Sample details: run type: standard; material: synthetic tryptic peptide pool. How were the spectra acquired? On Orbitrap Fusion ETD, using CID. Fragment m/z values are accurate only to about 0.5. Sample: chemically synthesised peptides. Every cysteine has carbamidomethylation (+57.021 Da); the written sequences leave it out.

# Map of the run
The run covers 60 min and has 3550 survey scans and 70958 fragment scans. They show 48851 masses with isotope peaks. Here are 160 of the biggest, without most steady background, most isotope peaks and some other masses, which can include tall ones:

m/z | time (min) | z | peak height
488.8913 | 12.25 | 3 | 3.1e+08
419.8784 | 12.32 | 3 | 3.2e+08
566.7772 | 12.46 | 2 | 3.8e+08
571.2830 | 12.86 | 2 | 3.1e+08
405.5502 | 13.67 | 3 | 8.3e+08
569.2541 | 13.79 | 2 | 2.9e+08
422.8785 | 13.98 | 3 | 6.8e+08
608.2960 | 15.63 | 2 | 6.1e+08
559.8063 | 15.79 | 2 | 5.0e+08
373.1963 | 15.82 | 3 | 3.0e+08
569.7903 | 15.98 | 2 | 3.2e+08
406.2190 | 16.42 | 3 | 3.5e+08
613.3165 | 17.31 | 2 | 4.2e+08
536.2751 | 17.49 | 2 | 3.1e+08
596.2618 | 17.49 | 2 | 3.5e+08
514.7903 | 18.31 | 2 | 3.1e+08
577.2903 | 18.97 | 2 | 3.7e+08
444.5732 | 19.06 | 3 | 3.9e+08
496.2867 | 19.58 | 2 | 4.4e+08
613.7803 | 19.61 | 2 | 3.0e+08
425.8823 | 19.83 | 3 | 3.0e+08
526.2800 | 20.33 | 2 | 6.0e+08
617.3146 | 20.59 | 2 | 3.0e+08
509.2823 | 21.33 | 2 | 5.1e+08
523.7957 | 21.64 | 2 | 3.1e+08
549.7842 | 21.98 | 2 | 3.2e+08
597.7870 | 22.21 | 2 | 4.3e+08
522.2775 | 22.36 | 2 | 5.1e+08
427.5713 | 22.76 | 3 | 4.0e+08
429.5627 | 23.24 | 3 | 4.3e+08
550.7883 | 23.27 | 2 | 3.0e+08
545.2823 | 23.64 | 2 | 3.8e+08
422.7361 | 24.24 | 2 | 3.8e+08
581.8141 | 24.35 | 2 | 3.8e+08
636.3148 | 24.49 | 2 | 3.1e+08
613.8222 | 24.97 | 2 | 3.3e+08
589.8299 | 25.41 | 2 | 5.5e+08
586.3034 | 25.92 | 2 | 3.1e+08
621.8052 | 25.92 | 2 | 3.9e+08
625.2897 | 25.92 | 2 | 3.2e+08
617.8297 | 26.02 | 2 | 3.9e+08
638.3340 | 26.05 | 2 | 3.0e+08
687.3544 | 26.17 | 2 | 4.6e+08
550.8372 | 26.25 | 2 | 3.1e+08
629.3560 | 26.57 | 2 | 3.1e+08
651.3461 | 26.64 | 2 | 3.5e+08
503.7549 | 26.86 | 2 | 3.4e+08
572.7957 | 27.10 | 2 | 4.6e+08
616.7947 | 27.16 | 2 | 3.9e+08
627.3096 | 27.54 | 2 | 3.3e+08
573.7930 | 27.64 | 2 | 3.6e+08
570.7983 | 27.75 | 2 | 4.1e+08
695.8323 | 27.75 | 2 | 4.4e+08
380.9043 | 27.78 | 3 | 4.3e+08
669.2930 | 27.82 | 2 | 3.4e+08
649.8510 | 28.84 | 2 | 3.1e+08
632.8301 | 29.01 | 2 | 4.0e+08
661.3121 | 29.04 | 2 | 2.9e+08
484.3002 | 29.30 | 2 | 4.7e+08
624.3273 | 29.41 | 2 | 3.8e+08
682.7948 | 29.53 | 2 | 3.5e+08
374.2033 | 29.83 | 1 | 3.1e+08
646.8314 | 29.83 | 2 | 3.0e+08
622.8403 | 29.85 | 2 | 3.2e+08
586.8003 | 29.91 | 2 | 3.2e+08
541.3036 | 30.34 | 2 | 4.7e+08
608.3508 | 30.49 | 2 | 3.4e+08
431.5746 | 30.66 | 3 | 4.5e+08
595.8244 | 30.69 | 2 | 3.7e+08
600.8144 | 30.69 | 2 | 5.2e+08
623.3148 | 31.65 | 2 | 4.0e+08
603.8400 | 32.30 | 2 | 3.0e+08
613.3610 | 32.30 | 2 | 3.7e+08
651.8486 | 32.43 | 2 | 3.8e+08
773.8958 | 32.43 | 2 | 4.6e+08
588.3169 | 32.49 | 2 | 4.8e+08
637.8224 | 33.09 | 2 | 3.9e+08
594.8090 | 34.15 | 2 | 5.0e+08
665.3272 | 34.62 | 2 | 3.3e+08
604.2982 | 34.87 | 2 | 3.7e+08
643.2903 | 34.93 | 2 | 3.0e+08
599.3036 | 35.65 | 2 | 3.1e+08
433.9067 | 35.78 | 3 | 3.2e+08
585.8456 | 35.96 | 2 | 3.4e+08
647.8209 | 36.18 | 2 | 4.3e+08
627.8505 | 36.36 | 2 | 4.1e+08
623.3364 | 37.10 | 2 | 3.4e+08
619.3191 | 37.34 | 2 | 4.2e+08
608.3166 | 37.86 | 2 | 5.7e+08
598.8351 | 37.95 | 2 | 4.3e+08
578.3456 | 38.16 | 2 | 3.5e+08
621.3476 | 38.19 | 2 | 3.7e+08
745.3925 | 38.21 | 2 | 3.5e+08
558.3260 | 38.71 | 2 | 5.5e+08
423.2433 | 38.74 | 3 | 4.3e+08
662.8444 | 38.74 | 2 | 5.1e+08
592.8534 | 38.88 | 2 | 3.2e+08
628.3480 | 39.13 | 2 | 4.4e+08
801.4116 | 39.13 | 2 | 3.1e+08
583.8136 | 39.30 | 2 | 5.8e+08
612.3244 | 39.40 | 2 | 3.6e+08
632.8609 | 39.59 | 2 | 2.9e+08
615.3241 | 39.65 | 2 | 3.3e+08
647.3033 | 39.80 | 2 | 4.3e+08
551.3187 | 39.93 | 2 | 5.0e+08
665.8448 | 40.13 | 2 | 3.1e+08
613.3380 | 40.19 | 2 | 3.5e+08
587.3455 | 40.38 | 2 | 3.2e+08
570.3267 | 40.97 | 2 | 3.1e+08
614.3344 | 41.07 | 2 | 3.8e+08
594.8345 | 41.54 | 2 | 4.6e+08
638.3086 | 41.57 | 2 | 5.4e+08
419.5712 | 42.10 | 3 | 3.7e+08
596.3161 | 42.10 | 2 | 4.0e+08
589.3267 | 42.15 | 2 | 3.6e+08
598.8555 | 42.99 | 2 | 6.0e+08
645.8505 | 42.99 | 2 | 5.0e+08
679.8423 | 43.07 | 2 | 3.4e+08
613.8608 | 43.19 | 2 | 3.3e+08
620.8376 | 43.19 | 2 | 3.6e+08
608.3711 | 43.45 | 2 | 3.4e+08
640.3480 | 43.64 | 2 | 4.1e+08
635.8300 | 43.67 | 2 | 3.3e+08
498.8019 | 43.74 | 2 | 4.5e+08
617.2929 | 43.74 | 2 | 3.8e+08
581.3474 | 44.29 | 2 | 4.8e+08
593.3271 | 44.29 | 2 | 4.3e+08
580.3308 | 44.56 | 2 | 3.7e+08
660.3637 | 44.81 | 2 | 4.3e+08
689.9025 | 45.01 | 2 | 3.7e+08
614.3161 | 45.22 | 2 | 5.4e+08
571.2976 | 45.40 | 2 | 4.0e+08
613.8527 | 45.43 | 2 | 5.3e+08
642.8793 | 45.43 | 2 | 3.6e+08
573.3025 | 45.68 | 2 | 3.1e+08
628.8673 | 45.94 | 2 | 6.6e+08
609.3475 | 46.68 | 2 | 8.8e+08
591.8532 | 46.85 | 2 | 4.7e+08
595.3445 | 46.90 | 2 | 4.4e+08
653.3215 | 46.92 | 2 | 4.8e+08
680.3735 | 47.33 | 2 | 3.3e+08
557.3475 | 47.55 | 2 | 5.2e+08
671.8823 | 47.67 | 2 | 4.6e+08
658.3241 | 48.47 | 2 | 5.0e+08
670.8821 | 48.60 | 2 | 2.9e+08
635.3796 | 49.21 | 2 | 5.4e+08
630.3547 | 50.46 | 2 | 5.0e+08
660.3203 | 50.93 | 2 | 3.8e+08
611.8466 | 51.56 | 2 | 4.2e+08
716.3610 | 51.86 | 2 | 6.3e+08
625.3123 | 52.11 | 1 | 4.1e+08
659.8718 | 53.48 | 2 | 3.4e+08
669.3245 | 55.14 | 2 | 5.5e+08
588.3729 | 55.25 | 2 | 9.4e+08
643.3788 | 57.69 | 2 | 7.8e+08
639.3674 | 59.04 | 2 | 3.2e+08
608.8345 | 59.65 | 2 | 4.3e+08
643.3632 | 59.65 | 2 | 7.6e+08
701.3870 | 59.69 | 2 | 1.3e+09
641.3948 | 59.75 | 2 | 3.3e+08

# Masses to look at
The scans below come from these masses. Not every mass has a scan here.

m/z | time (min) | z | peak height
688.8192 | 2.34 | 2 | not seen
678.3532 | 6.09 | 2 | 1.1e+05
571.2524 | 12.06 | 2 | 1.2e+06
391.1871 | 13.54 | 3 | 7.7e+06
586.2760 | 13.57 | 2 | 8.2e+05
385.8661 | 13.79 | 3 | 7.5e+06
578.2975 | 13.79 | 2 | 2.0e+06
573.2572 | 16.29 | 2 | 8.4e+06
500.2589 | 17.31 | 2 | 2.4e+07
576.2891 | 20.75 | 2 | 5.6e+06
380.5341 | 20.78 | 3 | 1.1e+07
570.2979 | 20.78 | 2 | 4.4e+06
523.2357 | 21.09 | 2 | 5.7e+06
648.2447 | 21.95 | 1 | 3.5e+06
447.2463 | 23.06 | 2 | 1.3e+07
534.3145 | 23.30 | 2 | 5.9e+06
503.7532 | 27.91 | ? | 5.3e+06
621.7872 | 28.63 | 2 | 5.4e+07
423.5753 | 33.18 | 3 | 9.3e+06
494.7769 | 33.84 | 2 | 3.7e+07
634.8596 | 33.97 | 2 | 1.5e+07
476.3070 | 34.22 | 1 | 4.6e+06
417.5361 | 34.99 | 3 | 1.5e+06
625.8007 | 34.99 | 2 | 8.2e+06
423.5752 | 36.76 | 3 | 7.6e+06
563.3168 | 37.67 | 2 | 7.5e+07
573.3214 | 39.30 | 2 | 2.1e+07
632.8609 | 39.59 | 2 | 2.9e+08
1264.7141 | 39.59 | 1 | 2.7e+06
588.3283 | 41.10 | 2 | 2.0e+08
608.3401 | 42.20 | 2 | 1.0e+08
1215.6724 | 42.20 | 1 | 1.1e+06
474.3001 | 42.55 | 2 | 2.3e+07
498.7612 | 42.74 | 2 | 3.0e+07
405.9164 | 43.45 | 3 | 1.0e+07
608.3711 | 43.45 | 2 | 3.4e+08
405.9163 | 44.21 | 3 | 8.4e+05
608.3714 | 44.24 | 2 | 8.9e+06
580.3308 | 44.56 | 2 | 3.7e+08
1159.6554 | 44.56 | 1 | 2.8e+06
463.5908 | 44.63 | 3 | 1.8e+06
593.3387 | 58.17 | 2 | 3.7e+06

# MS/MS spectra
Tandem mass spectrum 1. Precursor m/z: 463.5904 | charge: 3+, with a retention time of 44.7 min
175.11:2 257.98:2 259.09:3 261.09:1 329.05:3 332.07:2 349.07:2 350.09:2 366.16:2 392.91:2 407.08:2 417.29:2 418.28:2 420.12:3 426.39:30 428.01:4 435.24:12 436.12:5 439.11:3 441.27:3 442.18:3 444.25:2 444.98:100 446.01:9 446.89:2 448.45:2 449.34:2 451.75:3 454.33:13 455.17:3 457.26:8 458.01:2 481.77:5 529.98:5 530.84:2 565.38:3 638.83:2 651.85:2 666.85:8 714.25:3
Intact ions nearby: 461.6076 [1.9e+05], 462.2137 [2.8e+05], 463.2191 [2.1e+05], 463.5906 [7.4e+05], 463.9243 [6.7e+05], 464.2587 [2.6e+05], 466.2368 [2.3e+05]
Call: none found

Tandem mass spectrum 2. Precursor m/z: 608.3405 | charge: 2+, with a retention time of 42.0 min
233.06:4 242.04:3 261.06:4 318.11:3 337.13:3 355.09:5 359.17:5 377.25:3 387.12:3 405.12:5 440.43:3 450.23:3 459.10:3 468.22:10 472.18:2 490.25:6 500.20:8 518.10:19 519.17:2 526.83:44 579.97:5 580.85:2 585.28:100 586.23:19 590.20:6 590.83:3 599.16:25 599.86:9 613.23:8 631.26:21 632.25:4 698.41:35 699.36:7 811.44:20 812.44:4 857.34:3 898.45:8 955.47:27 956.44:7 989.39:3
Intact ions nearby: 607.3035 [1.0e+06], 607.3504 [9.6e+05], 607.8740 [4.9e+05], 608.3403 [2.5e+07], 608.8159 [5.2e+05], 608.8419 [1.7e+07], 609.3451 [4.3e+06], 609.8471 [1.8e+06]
Call: YPGSLIPEALR (0.99)
Marked peaks: 233.06 a2, 261.06 b2, 318.11 b3, 359.17 y3, 377.25 a4, 387.12 b4-18, 405.12 b4, 490.25 a5, 500.20 b5-18, 518.10 b5, 519.17 b5 13C, 526.83 y10^2, 585.28 y5, 586.23 y5 13C, 599.16 precursor-18^2, 613.23 b6-18, 631.26 b6, 632.25 b6 13C, 698.41 y6, 699.36 y6 13C, 811.44 y7, 812.44 y7 13C, 857.34 b8, 898.45 y8, 955.47 y9, 956.44 y9 13C

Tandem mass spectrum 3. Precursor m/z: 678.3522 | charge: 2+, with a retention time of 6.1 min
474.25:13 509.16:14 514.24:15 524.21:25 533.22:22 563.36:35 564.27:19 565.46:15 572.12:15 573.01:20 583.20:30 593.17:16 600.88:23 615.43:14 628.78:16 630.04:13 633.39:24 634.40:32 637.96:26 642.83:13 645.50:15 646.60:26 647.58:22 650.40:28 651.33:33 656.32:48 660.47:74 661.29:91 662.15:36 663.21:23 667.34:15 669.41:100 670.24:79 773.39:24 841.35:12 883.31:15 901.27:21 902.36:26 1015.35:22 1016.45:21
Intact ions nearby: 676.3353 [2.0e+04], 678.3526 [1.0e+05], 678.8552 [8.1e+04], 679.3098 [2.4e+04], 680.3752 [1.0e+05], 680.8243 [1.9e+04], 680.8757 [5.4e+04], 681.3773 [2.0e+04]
Call: VLQLESCLEHK (0.80)
Marked peaks: 509.16 y4-17, 572.12 y9^2, 583.20 b5, 628.78 y10^2, 669.41 precursor-18^2, 773.39 y6, 902.36 y7, 1015.35 y8

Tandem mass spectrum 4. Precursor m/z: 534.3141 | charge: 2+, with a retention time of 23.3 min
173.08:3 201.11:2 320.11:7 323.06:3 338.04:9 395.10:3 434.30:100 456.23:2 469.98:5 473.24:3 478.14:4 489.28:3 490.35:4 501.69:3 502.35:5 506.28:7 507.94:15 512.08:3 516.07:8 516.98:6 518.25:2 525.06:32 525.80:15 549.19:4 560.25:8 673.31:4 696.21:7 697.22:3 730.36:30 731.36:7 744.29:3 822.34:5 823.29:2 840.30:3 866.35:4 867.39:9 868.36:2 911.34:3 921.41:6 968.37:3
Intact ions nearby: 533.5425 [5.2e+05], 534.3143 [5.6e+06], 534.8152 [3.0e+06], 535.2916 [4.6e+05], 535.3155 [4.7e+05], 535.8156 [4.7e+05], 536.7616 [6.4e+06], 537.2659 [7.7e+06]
Call: SLHGISQVVK (0.99)
Marked peaks: 173.08 a2, 201.11 b2, 320.11 b3-18, 338.04 b3, 395.10 b4, 434.30 y8^2, 456.23 y4-17, 473.24 y4, 525.06 precursor-18^2, 560.25 y5, 673.31 y6, 730.36 y7, 731.36 y7 13C, 822.34 b8, 823.29 b8 13C, 867.39 y8, 868.36 y8 13C, 921.41 b9

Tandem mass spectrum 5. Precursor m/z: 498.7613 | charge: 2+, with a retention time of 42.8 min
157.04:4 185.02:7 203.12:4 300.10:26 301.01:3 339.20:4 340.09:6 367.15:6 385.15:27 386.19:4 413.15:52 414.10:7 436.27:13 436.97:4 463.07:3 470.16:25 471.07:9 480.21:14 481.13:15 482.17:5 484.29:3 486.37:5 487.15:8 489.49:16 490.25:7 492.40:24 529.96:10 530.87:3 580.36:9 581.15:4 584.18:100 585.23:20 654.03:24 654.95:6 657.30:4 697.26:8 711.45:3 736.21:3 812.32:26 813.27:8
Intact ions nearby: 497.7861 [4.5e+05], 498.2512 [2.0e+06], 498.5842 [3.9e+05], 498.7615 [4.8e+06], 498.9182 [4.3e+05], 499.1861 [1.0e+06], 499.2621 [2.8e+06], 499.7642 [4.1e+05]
Call: ALDLPFPSH (0.99)
Marked peaks: 157.04 a2, 185.02 b2, 300.10 b3, 340.09 y3, 385.15 a4, 413.15 b4, 414.10 b4 13C, 487.15 y4, 489.49 precursor-18^2, 584.18 y5, 585.23 y5 13C, 657.30 b6, 697.26 y6, 812.32 y7, 813.27 y7 13C

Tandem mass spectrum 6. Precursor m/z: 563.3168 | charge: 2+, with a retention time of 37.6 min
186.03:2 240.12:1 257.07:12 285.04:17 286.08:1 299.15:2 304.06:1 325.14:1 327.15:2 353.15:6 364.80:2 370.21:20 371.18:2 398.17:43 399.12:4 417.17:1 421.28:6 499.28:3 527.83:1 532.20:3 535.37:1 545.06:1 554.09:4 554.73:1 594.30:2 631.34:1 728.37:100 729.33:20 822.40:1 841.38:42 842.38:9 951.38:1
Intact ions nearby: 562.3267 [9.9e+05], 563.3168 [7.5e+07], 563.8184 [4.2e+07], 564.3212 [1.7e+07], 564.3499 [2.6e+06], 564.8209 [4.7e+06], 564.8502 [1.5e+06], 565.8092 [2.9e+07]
Call: AGGVLPVDLER (0.99)
Marked peaks: 186.03 b3, 257.07 a4, 285.04 b4, 304.06 y2, 370.21 a5, 398.17 b5, 417.17 y3, 421.28 y7^2, 499.28 y9^2, 532.20 y4, 594.30 b7, 728.37 y6, 729.33 y6 13C, 822.40 b9, 841.38 y7, 842.38 y7 13C

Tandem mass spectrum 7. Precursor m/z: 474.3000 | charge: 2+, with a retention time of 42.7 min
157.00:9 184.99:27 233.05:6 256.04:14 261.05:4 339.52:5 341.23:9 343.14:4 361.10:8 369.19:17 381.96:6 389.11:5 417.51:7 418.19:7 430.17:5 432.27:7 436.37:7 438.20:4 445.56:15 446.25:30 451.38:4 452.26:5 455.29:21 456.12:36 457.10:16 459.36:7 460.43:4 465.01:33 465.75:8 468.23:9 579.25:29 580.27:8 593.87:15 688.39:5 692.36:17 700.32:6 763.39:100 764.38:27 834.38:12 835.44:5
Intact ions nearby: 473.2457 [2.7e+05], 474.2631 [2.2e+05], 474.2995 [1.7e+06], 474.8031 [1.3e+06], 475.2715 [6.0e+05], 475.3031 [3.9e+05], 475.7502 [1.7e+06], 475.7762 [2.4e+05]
Call: IAALFTIAK (0.99)
Marked peaks: 157.00 a2, 184.99 b2, 256.04 b3, 369.19 b4, 432.27 y4, 465.01 precursor-18^2, 579.25 y5, 580.27 y5 13C, 692.36 y6, 763.39 y7, 764.38 y7 13C, 834.38 y8, 835.44 y8 13C

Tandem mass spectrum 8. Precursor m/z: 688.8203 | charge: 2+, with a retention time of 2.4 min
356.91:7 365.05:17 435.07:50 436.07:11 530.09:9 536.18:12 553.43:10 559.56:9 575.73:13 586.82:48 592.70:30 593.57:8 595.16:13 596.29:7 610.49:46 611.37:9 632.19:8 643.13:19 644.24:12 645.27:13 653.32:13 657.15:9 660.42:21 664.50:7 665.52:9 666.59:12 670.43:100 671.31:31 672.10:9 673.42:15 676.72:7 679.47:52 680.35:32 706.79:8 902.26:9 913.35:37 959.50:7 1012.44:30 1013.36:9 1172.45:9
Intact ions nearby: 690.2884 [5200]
Call: GFCVDDFTFLR (0.90)
Marked peaks: 365.05 b3, 435.07 y3, 436.07 y3 13C, 536.18 y4, 586.82 y9^2, 660.42 y10^2, 679.47 precursor-18^2, 913.35 y7, 1012.44 y8, 1013.36 y8 13C, 1172.45 y9

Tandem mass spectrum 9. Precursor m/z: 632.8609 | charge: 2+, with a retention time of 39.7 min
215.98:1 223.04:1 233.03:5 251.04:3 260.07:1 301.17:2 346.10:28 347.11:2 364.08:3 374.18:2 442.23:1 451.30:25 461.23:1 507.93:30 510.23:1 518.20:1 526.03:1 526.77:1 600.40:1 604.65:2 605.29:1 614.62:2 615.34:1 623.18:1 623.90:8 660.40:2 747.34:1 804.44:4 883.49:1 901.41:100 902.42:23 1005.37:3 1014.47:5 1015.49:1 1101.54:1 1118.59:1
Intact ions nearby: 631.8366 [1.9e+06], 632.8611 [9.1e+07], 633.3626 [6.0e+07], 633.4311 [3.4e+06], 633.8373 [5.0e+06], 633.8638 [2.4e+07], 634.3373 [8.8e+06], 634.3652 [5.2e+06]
Call: YSLPGSSTLVLK (0.99)
Marked peaks: 233.03 b2-18, 251.04 b2, 260.07 y2, 346.10 b3-18, 364.08 b3, 451.30 y9^2, 507.93 y10^2, 623.90 precursor-18^2, 804.44 y8, 901.41 y9, 902.42 y9 13C, 1005.37 b10, 1014.47 y10, 1015.49 y10 13C

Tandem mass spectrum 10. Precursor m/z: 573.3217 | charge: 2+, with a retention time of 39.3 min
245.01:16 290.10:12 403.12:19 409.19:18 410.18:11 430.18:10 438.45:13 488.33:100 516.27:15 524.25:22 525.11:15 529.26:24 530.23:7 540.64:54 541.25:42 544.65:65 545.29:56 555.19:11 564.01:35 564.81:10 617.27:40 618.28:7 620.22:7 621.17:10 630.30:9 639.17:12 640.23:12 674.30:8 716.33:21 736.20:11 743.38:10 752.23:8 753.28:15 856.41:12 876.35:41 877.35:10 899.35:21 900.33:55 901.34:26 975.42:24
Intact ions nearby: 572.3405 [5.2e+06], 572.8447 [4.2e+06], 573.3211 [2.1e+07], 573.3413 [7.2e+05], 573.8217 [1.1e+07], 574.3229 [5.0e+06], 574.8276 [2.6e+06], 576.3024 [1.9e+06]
Call: AVVCVTLLDR (0.99)
Marked peaks: 290.10 y2, 403.12 y3, 430.18 b4, 488.33 y8^2, 516.27 y4, 529.26 b5, 530.23 b5 13C, 564.01 precursor-18^2, 617.27 y5, 618.28 y5 13C, 630.30 b6, 716.33 y6, 743.38 b7, 856.41 b8, 876.35 y7, 877.35 y7 13C, 975.42 y8

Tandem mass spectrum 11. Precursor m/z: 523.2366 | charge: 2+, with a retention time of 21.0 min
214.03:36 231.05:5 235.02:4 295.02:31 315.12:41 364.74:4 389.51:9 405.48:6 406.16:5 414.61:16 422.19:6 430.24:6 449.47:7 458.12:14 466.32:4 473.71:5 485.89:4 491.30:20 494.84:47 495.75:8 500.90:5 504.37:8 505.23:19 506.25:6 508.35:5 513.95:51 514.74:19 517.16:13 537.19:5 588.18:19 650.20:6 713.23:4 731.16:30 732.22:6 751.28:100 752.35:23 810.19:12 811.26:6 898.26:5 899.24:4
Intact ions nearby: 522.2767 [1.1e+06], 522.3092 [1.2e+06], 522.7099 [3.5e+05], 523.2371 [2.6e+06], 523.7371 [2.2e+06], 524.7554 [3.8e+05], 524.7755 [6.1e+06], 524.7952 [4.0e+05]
Call: FM[Oxidation]YASDPAK (0.99)
Marked peaks: 295.02 b2, 315.12 y3, 458.12 b3, 513.95 precursor-18^2, 517.16 y5, 588.18 y6, 713.23 b6-18, 731.16 b6, 732.22 b6 13C, 751.28 y7, 752.35 y7 13C, 810.19 b7-18, 898.26 y8, 899.24 b8

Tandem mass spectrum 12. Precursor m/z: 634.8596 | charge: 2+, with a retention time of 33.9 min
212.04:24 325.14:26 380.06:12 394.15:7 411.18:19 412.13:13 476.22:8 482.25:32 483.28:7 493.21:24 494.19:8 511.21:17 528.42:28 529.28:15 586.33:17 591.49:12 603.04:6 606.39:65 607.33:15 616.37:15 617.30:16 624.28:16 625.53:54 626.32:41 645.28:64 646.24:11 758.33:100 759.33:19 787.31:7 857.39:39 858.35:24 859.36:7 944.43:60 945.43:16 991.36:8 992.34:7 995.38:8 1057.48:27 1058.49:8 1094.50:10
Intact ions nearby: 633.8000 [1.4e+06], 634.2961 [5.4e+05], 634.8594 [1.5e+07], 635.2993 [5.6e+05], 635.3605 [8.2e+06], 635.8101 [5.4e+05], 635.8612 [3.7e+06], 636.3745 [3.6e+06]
Call: PNLSVIYAHVR (0.99)
Marked peaks: 212.04 b2, 325.14 b3, 411.18 y3, 412.13 b4, 482.25 y4, 493.21 b5-18, 511.21 b5, 586.33 y10^2, 624.28 b6, 625.53 precursor-18^2, 645.28 y5, 646.24 y5 13C, 758.33 y6, 759.33 y6 13C, 787.31 b7, 857.39 y7, 944.43 y8, 945.43 y8 13C, 995.38 b9, 1057.48 y9, 1058.49 y9 13C, 1094.50 b10

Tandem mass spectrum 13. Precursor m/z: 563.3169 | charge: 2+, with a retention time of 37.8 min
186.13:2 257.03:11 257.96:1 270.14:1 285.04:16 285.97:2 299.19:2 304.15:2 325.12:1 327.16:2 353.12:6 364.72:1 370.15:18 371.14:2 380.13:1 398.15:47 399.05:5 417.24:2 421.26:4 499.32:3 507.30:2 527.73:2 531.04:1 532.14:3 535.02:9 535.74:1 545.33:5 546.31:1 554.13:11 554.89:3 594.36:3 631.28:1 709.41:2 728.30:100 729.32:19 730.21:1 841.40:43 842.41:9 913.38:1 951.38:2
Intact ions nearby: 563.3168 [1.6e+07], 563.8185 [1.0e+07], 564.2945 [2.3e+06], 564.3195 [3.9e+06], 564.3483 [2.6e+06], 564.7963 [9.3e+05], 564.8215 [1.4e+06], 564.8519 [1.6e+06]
The same precursor as scan 6 and at about the same time. Shared peaks include scan 6's b4, b5, b7, y4, y6, y7, y7^2 and y9^2.
Call: AGGVLPVDLER (0.99)
Marked peaks: 257.03 a4, 285.04 b4, 370.15 a5, 398.15 b5, 399.05 b5 13C, 421.26 y7^2, 499.32 y9^2, 532.14 y4, 554.13 precursor-18^2, 594.36 b7, 728.30 y6, 729.32 y6 13C, 841.40 y7, 842.41 y7 13C

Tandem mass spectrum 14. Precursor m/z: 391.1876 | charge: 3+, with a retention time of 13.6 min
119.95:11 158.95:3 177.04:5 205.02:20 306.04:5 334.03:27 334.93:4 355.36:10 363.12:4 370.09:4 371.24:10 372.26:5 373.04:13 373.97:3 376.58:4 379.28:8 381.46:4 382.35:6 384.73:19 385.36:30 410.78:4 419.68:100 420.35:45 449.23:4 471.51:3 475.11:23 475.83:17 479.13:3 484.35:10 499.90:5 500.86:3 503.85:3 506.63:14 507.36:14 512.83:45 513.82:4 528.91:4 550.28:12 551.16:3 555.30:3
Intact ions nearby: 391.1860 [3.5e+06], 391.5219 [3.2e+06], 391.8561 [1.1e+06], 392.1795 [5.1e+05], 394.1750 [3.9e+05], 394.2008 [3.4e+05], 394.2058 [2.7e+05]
Call: FGEPPSGHSTR (0.99)
Marked peaks: 119.95 imm(F), 177.04 a2, 205.02 b2, 306.04 a3, 334.03 b3, 363.12 y3, 371.24 y7^2, 385.36 precursor-18^3, 419.68 y8^2, 475.11 y9-18^2, 484.35 y9^2, 512.83 y10^2

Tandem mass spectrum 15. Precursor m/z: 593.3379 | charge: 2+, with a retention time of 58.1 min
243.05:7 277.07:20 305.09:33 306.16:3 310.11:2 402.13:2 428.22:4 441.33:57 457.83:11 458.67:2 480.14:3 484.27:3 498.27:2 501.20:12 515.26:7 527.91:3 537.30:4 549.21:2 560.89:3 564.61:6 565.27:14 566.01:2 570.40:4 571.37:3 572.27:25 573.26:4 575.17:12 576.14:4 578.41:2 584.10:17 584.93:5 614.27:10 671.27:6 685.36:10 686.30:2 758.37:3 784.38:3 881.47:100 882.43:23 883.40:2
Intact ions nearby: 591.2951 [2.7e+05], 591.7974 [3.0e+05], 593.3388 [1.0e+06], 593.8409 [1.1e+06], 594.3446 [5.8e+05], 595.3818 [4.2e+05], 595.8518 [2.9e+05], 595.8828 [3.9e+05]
Call: [Delta:H(2)C(2)]-MFPVIGSPLAK (0.75)
Marked peaks: 277.07 a2, 305.09 b2, 402.13 b3, 428.22 y4, 441.33 y9^2, 498.27 y5-17, 501.20 b4, 515.26 y5, 572.27 y6, 573.26 y6 13C, 584.10 precursor-18^2, 614.27 b5, 671.27 b6, 685.36 y7, 686.30 y7 13C, 758.37 b7, 784.38 y8, 881.47 y9, 882.43 y9 13C

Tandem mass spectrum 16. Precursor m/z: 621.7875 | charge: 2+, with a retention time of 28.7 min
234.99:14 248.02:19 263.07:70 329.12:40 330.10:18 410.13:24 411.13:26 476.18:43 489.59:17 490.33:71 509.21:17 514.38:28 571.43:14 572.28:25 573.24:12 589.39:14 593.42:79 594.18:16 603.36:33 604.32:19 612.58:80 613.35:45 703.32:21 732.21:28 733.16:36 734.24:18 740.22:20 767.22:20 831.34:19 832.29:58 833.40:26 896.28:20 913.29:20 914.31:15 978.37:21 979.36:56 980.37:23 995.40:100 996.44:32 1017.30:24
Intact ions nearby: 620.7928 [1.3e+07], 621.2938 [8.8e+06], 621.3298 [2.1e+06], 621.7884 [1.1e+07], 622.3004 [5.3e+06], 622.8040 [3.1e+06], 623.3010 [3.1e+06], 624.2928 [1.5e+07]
Call: SCYENISELK (0.99)
Marked peaks: 248.02 b2, 411.13 b3, 476.18 y4, 572.28 y5-17, 573.24 y5-17 13C, 589.39 y5, 612.58 precursor-18^2, 703.32 y6, 767.22 b6, 832.29 y7, 833.40 y7 13C, 978.37 y8-17, 995.40 y8, 996.44 y8 13C

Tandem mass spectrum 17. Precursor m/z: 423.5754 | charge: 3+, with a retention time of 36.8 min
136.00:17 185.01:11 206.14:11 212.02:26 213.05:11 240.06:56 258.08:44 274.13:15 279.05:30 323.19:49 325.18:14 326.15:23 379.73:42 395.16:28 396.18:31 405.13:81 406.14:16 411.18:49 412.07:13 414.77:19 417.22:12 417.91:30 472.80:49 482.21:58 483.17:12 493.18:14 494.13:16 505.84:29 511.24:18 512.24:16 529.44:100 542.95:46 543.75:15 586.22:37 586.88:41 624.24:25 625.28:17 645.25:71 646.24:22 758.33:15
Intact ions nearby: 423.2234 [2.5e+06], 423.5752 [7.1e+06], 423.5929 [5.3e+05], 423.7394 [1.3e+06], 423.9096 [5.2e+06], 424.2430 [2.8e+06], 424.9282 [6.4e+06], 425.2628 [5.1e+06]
Same neutral mass as scan 12, in a different charge state, but 3 min later. Shared peaks include scan 12's b3, b5, b6, y3, y4, y5, y6 and y10^2.
Call: PNLSVIYAHVR (0.99)
Marked peaks: 136.00 imm(Y), 206.14 y3^2, 212.02 b2, 274.13 y2, 323.19 y5^2, 325.18 b3, 379.73 y6^2, 395.16 b4-17, 411.18 y3, 472.80 y8^2, 482.21 y4, 483.17 y4 13C, 493.18 b5-18, 511.24 b5, 529.44 y9^2, 586.22 y10^2, 624.24 b6, 645.25 y5, 646.24 y5 13C, 758.33 y6

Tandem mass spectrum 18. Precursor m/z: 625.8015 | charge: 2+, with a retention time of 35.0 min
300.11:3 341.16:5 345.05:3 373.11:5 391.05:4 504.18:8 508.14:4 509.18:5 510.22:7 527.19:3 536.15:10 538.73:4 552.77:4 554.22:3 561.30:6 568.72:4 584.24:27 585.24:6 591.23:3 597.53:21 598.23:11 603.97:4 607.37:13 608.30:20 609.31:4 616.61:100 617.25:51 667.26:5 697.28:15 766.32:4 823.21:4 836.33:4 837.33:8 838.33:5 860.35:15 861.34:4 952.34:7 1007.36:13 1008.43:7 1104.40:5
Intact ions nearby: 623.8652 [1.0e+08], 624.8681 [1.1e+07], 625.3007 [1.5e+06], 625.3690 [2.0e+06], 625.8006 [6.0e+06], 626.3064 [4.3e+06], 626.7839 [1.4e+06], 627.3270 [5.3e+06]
Call: ENFYIGWGHK (0.99)
Marked peaks: 341.16 y3, 373.11 b3-18, 391.05 b3, 504.18 y8^2, 509.18 y4-18, 510.22 y4-17, 527.19 y4, 536.15 b4-18, 554.22 b4, 561.30 y9^2, 584.24 y5, 585.24 y5 13C, 616.61 precursor-18^2, 667.26 b5, 697.28 y6, 860.35 y7, 861.34 y7 13C, 1007.36 y8, 1008.43 y8 13C

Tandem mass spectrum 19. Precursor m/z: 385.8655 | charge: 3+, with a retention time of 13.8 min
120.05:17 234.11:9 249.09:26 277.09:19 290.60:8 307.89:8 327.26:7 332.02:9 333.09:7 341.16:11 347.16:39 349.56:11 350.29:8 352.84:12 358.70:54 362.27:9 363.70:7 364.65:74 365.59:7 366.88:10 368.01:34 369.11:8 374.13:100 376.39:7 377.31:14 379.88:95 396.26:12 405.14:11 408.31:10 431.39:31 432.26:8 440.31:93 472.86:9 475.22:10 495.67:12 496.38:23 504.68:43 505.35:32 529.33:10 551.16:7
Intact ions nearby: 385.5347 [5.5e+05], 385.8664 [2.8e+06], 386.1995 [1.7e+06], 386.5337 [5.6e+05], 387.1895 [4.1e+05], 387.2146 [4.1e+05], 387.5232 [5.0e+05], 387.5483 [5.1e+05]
Call: FERM[Oxidation]TQLSK (0.99)
Marked peaks: 120.05 imm(F), 234.11 y2, 249.09 a2, 277.09 b2, 290.60 b4^2, 341.16 b5^2, 347.16 y3, 362.27 y6^2, 379.88 precursor-18^3, 396.26 b6-18^2, 405.14 b6^2 or a3, 440.31 y7^2, 475.22 y4, 504.68 y8^2

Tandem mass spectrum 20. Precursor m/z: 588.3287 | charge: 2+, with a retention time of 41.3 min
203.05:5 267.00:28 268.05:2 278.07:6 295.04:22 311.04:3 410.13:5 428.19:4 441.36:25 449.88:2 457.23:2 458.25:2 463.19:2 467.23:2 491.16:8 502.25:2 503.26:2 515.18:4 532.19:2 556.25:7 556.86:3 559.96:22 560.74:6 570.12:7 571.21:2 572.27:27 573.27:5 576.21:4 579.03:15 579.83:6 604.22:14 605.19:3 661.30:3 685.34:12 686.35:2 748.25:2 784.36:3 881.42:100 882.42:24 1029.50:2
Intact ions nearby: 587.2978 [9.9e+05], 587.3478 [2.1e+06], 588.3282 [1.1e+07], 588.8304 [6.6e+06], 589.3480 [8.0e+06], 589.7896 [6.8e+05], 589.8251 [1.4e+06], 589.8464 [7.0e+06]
Call: M[Oxidation]FPVIGSPLAK (0.99)
Marked peaks: 267.00 a2, 295.04 b2, 410.13 y4-18, 428.19 y4, 441.36 y9^2, 463.19 a4, 491.16 b4, 572.27 y6, 573.27 y6 13C, 576.21 a5, 579.03 precursor-18^2, 604.22 b5, 605.19 b5 13C, 661.30 b6, 685.34 y7, 686.35 y7 13C, 748.25 b7, 784.36 y8, 881.42 y9, 882.42 y9 13C, 1029.50 b10

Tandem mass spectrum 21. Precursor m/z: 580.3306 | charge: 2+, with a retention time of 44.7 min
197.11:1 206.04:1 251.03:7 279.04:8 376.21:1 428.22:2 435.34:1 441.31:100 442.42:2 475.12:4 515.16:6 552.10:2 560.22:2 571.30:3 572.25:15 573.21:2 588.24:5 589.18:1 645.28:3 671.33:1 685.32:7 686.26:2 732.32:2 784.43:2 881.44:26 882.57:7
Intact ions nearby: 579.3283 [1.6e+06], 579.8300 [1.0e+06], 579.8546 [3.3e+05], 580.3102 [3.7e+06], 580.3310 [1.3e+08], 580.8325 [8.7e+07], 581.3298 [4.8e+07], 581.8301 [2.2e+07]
Compared with scan 20, this peptide measures about 16.00 Da lighter. Shared peaks include scan 20's y4, y6, y7, y8, y9 and y9^2. Shifted by that mass: that scan's b2 to 279.04, b4 to 475.12, b5 to 588.24, b6 to 645.28, b7 to 732.32.
Call: MFPVIGSPLAK (0.99)
Marked peaks: 251.03 a2, 279.04 b2, 428.22 y4, 441.31 y9^2, 475.12 b4, 515.16 y5, 560.22 a5, 572.25 y6, 573.21 y6 13C, 588.24 b5, 589.18 b5 13C, 645.28 b6, 685.32 y7, 686.26 y7 13C, 732.32 b7, 784.43 y8, 881.44 y9, 882.57 y9 13C

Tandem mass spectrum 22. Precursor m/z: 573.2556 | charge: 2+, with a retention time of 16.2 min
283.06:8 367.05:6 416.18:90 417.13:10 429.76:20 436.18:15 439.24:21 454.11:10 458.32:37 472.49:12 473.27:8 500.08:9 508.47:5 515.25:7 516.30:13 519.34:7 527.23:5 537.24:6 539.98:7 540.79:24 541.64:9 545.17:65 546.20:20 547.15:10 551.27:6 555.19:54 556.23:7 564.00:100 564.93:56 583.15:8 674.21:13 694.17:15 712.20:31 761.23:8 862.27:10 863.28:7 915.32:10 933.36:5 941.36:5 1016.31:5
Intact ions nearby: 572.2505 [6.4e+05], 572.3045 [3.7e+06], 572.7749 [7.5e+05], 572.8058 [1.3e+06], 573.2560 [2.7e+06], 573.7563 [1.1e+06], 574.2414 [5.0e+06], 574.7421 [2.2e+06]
Call: ETGPSEEPSGR (0.99)
Marked peaks: 367.05 b4-18, 416.18 y4, 417.13 y4 13C, 429.76 y8^2, 454.11 b5-18, 458.32 y9^2, 527.23 y5-18, 545.17 y5, 546.20 y5 13C, 564.00 precursor-18^2, 583.15 b6-18, 674.21 y6, 712.20 b7-18, 761.23 y7, 915.32 y9, 1016.31 y10

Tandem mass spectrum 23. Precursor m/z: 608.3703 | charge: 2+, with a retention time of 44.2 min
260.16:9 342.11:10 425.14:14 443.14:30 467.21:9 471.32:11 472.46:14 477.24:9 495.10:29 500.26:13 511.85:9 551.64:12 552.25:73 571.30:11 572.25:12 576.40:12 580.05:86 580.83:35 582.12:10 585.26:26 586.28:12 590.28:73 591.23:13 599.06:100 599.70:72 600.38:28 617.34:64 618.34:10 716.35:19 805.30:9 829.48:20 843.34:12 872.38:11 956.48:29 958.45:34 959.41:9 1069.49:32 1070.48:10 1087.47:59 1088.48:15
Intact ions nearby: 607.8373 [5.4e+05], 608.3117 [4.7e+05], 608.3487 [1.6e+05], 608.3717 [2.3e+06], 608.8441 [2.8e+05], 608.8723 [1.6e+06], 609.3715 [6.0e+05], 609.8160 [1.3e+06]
Call: KEELVPFLLK (0.99)
Marked peaks: 260.16 y2, 500.26 b4, 571.30 a5, 582.12 b5-17, 599.70 precursor-18^2, 617.34 y5, 618.34 y5 13C, 716.35 y6, 829.48 y7, 843.34 b7, 956.48 b8, 958.45 y8, 959.41 y8 13C, 1069.49 b9, 1070.48 b9 13C, 1087.47 y9, 1088.48 y9 13C

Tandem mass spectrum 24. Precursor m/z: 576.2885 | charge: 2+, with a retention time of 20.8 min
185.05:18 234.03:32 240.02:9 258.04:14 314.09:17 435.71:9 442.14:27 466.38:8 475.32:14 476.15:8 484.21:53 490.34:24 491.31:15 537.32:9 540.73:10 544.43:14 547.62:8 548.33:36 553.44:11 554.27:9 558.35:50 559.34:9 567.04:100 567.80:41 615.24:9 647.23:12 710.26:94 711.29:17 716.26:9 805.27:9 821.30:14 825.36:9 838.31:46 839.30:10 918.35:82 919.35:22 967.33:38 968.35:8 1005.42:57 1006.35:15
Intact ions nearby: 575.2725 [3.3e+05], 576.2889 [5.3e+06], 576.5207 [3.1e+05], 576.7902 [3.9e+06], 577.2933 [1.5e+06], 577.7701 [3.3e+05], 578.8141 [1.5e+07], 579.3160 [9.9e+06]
Call: ALEQPHEISQ (0.99)
Marked peaks: 185.05 b2, 234.03 y2, 314.09 b3, 442.14 b4, 475.32 y8-18^2, 476.15 y4, 484.21 y8^2, 540.73 y9^2, 567.04 precursor-18^2, 710.26 y6, 711.29 y6 13C, 805.27 b7, 821.30 y7-17, 838.31 y7, 839.30 y7 13C, 918.35 b8, 919.35 b8 13C, 967.33 y8, 968.35 y8 13C, 1005.42 b9, 1006.35 b9 13C

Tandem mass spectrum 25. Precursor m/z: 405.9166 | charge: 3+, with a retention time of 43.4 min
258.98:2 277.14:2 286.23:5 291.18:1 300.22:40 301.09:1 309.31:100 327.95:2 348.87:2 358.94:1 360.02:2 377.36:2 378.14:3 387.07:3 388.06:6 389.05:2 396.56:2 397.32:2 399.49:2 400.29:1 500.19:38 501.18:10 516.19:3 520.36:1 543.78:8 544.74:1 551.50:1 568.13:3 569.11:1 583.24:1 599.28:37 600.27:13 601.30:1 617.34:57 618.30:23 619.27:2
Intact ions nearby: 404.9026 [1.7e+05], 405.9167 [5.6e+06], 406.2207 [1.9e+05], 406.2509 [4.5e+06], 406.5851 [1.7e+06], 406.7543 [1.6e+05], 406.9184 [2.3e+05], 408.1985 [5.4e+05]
Call: KEELVPFLLK (0.99)
Marked peaks: 300.22 b5^2, 309.31 y5^2, 387.07 b3, 500.19 b4, 501.18 b4 13C, 599.28 b5, 600.27 b5 13C, 617.34 y5, 618.30 y5 13C

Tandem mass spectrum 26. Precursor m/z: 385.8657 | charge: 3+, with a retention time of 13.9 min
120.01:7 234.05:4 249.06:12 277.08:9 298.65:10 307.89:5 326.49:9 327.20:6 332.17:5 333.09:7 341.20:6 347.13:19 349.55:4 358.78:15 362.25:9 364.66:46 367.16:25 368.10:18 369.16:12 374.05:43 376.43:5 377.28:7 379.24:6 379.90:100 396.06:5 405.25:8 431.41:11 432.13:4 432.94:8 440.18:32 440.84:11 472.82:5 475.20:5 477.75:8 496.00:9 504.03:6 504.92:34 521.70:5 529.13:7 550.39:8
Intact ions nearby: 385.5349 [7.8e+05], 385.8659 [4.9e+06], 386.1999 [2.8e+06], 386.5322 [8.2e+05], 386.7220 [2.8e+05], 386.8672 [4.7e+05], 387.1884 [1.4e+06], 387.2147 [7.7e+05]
Same precursor as scan 19 and at about the same time. Shared peaks include scan 19's b2, b5^2, y2, y3, y4, y6^2, y7^2 and y8^2.
Call: FERM[Oxidation]TQLSK (0.99)
Marked peaks: 234.05 y2, 249.06 a2, 277.08 b2, 341.20 b5^2, 347.13 y3, 362.25 y6^2, 379.90 precursor-18^3, 440.18 y7^2, 475.20 y4, 504.92 y8^2

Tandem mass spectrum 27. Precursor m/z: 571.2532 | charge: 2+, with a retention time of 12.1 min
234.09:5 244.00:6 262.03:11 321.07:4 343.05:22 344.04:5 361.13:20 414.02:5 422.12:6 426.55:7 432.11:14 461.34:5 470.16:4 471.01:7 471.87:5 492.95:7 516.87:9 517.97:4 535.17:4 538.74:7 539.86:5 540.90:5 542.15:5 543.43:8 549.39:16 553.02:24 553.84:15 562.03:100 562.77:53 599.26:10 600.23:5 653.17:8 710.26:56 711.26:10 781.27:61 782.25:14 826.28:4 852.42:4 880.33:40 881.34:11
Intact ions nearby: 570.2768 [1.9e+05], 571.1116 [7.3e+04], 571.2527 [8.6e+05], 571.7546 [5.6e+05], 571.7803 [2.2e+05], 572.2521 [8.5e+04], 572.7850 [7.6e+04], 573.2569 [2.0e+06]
Call: CTVAGCATSSK (0.99)
Marked peaks: 244.00 b2-18, 262.03 b2, 321.07 y3, 343.05 b3-18, 361.13 b3, 414.02 b4-18, 422.12 y4, 432.11 b4, 562.03 precursor-18^2, 653.17 y6, 710.26 y7, 711.26 y7 13C, 781.27 y8, 782.25 y8 13C, 880.33 y9, 881.34 y9 13C

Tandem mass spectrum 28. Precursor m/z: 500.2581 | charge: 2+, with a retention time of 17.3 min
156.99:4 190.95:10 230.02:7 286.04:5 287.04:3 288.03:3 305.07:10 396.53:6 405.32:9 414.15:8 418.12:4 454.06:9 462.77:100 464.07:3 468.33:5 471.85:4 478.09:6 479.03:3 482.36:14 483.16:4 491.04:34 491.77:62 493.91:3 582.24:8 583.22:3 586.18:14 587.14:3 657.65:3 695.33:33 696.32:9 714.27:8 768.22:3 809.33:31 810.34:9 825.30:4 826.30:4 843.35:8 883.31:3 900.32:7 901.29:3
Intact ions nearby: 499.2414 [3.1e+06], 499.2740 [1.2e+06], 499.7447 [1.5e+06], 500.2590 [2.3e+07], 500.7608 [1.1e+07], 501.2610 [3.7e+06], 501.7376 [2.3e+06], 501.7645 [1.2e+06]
Call: VGEKPALNDG (0.99)
Marked peaks: 156.99 b2, 190.95 y2, 286.04 b3, 305.07 y3, 405.32 b8^2, 414.15 b4, 418.12 y4, 462.77 b9^2, 491.04 precursor-18^2, 582.24 b6, 583.22 b6 13C, 586.18 y6, 587.14 y6 13C, 695.33 b7, 714.27 y7, 809.33 b8, 810.34 b8 13C, 825.30 y8-18, 826.30 y8-17, 843.35 y8, 883.31 y9-17, 900.32 y9, 901.29 y9 13C

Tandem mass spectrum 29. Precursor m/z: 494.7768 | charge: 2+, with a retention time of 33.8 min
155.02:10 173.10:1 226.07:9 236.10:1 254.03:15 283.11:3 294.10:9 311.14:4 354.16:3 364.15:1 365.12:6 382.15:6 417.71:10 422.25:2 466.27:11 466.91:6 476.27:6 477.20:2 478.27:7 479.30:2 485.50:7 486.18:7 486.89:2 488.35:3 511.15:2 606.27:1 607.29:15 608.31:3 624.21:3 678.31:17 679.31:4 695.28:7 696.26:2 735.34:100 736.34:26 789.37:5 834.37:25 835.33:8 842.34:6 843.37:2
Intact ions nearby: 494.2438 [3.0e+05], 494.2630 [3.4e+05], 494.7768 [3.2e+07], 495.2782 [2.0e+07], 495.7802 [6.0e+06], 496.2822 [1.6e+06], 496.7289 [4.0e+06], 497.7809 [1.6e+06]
Call: GPVGAELAFK (0.99)
Marked peaks: 155.02 b2, 226.07 a3, 236.10 b3-18, 254.03 b3, 283.11 a4, 294.10 y2, 311.14 b4, 354.16 a5, 364.15 b5-18, 365.12 y3, 382.15 b5, 417.71 y8^2, 466.27 y9^2, 478.27 y4, 479.30 y4 13C, 511.15 b6, 606.27 b7-18, 607.29 y5, 608.31 y5 13C, 624.21 b7, 678.31 y6, 679.31 y6 13C, 695.28 b8, 696.26 b8 13C, 735.34 y7, 736.34 y7 13C, 834.37 y8, 835.33 y8 13C, 842.34 b9, 843.37 b9 13C

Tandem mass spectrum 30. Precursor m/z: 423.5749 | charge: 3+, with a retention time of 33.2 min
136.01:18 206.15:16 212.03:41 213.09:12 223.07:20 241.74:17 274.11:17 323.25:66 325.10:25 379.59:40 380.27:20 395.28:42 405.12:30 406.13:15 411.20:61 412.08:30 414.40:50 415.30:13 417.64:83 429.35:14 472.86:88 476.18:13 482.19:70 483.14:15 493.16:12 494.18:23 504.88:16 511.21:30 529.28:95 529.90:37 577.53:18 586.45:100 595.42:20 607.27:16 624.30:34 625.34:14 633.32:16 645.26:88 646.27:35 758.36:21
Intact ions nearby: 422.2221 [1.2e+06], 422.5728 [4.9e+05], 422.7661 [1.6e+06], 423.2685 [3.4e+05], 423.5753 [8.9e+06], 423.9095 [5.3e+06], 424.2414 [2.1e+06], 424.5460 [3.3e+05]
The same precursor as scan 17, but 4 min earlier. Shared peaks include scan 17's y4, y5, y5^2, y6, y6^2, y8^2, y9^2 and y10^2.
Call: PNLSVIYAHVR (0.99)
Marked peaks: 136.01 imm(Y), 206.15 y3^2, 212.03 b2, 241.74 y4^2, 274.11 y2, 323.25 y5^2, 325.10 b3, 379.59 y6^2, 411.20 y3, 417.64 precursor-18^3, 429.35 y7^2, 472.86 y8^2, 482.19 y4, 483.14 y4 13C, 494.18 b5-17, 511.21 b5, 529.28 y9^2, 586.45 y10^2, 607.27 b6-17, 624.30 b6, 625.34 b6 13C, 645.26 y5, 646.27 y5 13C, 758.36 y6

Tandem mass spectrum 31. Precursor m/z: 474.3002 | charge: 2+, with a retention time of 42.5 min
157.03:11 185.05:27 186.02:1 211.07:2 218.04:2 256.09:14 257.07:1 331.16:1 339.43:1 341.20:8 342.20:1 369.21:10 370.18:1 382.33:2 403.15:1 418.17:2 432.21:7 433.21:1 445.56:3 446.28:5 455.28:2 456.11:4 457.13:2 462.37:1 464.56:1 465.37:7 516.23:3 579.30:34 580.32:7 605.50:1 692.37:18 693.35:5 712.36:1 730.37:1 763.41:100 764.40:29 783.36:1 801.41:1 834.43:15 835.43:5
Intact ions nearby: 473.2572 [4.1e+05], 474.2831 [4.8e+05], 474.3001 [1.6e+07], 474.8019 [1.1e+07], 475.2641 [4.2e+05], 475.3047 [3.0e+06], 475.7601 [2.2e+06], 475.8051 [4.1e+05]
Same precursor as scan 7 and at about the same time. The peaks in common include that scan's b2, b3, b4, y4, y5, y6, y7 and y8.
Call: IAALFTIAK (0.99)
Marked peaks: 157.03 a2, 185.05 b2, 218.04 y2, 256.09 b3, 331.16 y3, 341.20 a4, 369.21 b4, 370.18 b4 13C, 382.33 y7^2, 432.21 y4, 433.21 y4 13C, 465.37 precursor-18^2, 516.23 b5, 579.30 y5, 580.32 y5 13C, 692.37 y6, 693.35 y6 13C, 730.37 b7, 763.41 y7, 764.40 y7 13C, 801.41 b8, 834.43 y8, 835.43 y8 13C

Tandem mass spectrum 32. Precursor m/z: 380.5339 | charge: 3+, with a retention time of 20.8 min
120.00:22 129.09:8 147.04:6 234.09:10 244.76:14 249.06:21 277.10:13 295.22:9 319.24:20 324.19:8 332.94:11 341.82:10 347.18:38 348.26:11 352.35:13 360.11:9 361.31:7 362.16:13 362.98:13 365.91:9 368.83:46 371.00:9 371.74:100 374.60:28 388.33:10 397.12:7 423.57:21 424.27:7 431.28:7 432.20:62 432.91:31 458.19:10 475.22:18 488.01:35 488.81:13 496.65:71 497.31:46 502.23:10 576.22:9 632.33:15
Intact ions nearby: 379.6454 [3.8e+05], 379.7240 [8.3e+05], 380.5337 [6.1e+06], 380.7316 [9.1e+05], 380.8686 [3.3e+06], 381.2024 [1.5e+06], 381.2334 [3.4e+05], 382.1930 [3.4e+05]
Against scan 19, this peptide measures about 15.99 Da lighter. Shared peaks include that scan's b2, y2, y3 and y4. Shifted by that mass, divided by the ion's charge: that scan's y7^2 to 432.20, y8^2 to 496.65.
Call: FERMTQLSK (0.99)
Marked peaks: 120.00 imm(F), 129.09 y1-18, 147.04 y1, 234.09 y2, 249.06 a2, 277.10 b2, 324.19 b5-18^2, 347.18 y3, 374.60 precursor-18^3, 388.33 b6-18^2, 397.12 b6^2, 432.20 y7^2, 458.19 y4-17, 475.22 y4, 496.65 y8^2, 576.22 y5

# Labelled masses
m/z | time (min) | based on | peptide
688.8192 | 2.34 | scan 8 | GFCVDDFTFLR
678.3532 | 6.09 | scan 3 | VLQLESCLEHK (uncertain)
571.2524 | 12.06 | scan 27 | CTVAGCATSSK
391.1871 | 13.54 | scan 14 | FGEPPSGHSTR
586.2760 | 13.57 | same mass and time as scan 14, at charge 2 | FGEPPSGHSTR
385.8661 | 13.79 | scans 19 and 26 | FERM[Oxidation]TQLSK
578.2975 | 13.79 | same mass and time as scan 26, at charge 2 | FERM[Oxidation]TQLSK
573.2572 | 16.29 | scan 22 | ETGPSEEPSGR
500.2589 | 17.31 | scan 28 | VGEKPALNDG
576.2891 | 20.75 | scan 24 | ALEQPHEISQ
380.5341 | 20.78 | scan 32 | FERMTQLSK
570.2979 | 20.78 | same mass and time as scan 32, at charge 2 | FERMTQLSK
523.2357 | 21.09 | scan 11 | FM[Oxidation]YASDPAK
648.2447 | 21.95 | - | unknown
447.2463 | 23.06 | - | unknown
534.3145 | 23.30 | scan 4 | SLHGISQVVK
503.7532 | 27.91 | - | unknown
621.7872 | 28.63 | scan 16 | SCYENISELK
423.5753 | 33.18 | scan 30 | PNLSVIYAHVR
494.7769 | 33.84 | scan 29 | GPVGAELAFK
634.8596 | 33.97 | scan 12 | PNLSVIYAHVR
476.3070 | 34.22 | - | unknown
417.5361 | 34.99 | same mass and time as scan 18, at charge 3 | ENFYIGWGHK
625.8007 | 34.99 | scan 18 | ENFYIGWGHK
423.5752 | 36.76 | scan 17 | PNLSVIYAHVR
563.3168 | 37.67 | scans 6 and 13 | AGGVLPVDLER
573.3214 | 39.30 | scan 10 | AVVCVTLLDR
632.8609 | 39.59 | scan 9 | YSLPGSSTLVLK
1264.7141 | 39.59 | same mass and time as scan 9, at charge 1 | YSLPGSSTLVLK
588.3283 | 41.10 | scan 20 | M[Oxidation]FPVIGSPLAK
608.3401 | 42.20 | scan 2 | YPGSLIPEALR
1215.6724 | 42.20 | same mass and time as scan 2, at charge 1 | YPGSLIPEALR
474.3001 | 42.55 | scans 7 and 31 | IAALFTIAK
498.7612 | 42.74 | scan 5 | ALDLPFPSH
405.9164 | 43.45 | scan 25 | KEELVPFLLK
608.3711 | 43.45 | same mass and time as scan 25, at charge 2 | KEELVPFLLK
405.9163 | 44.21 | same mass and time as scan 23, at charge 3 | KEELVPFLLK
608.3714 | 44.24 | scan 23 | KEELVPFLLK
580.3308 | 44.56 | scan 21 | MFPVIGSPLAK
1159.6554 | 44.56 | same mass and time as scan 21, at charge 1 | MFPVIGSPLAK
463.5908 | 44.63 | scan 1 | unknown
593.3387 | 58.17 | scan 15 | [Delta:H(2)C(2)]-MFPVIGSPLAK (uncertain)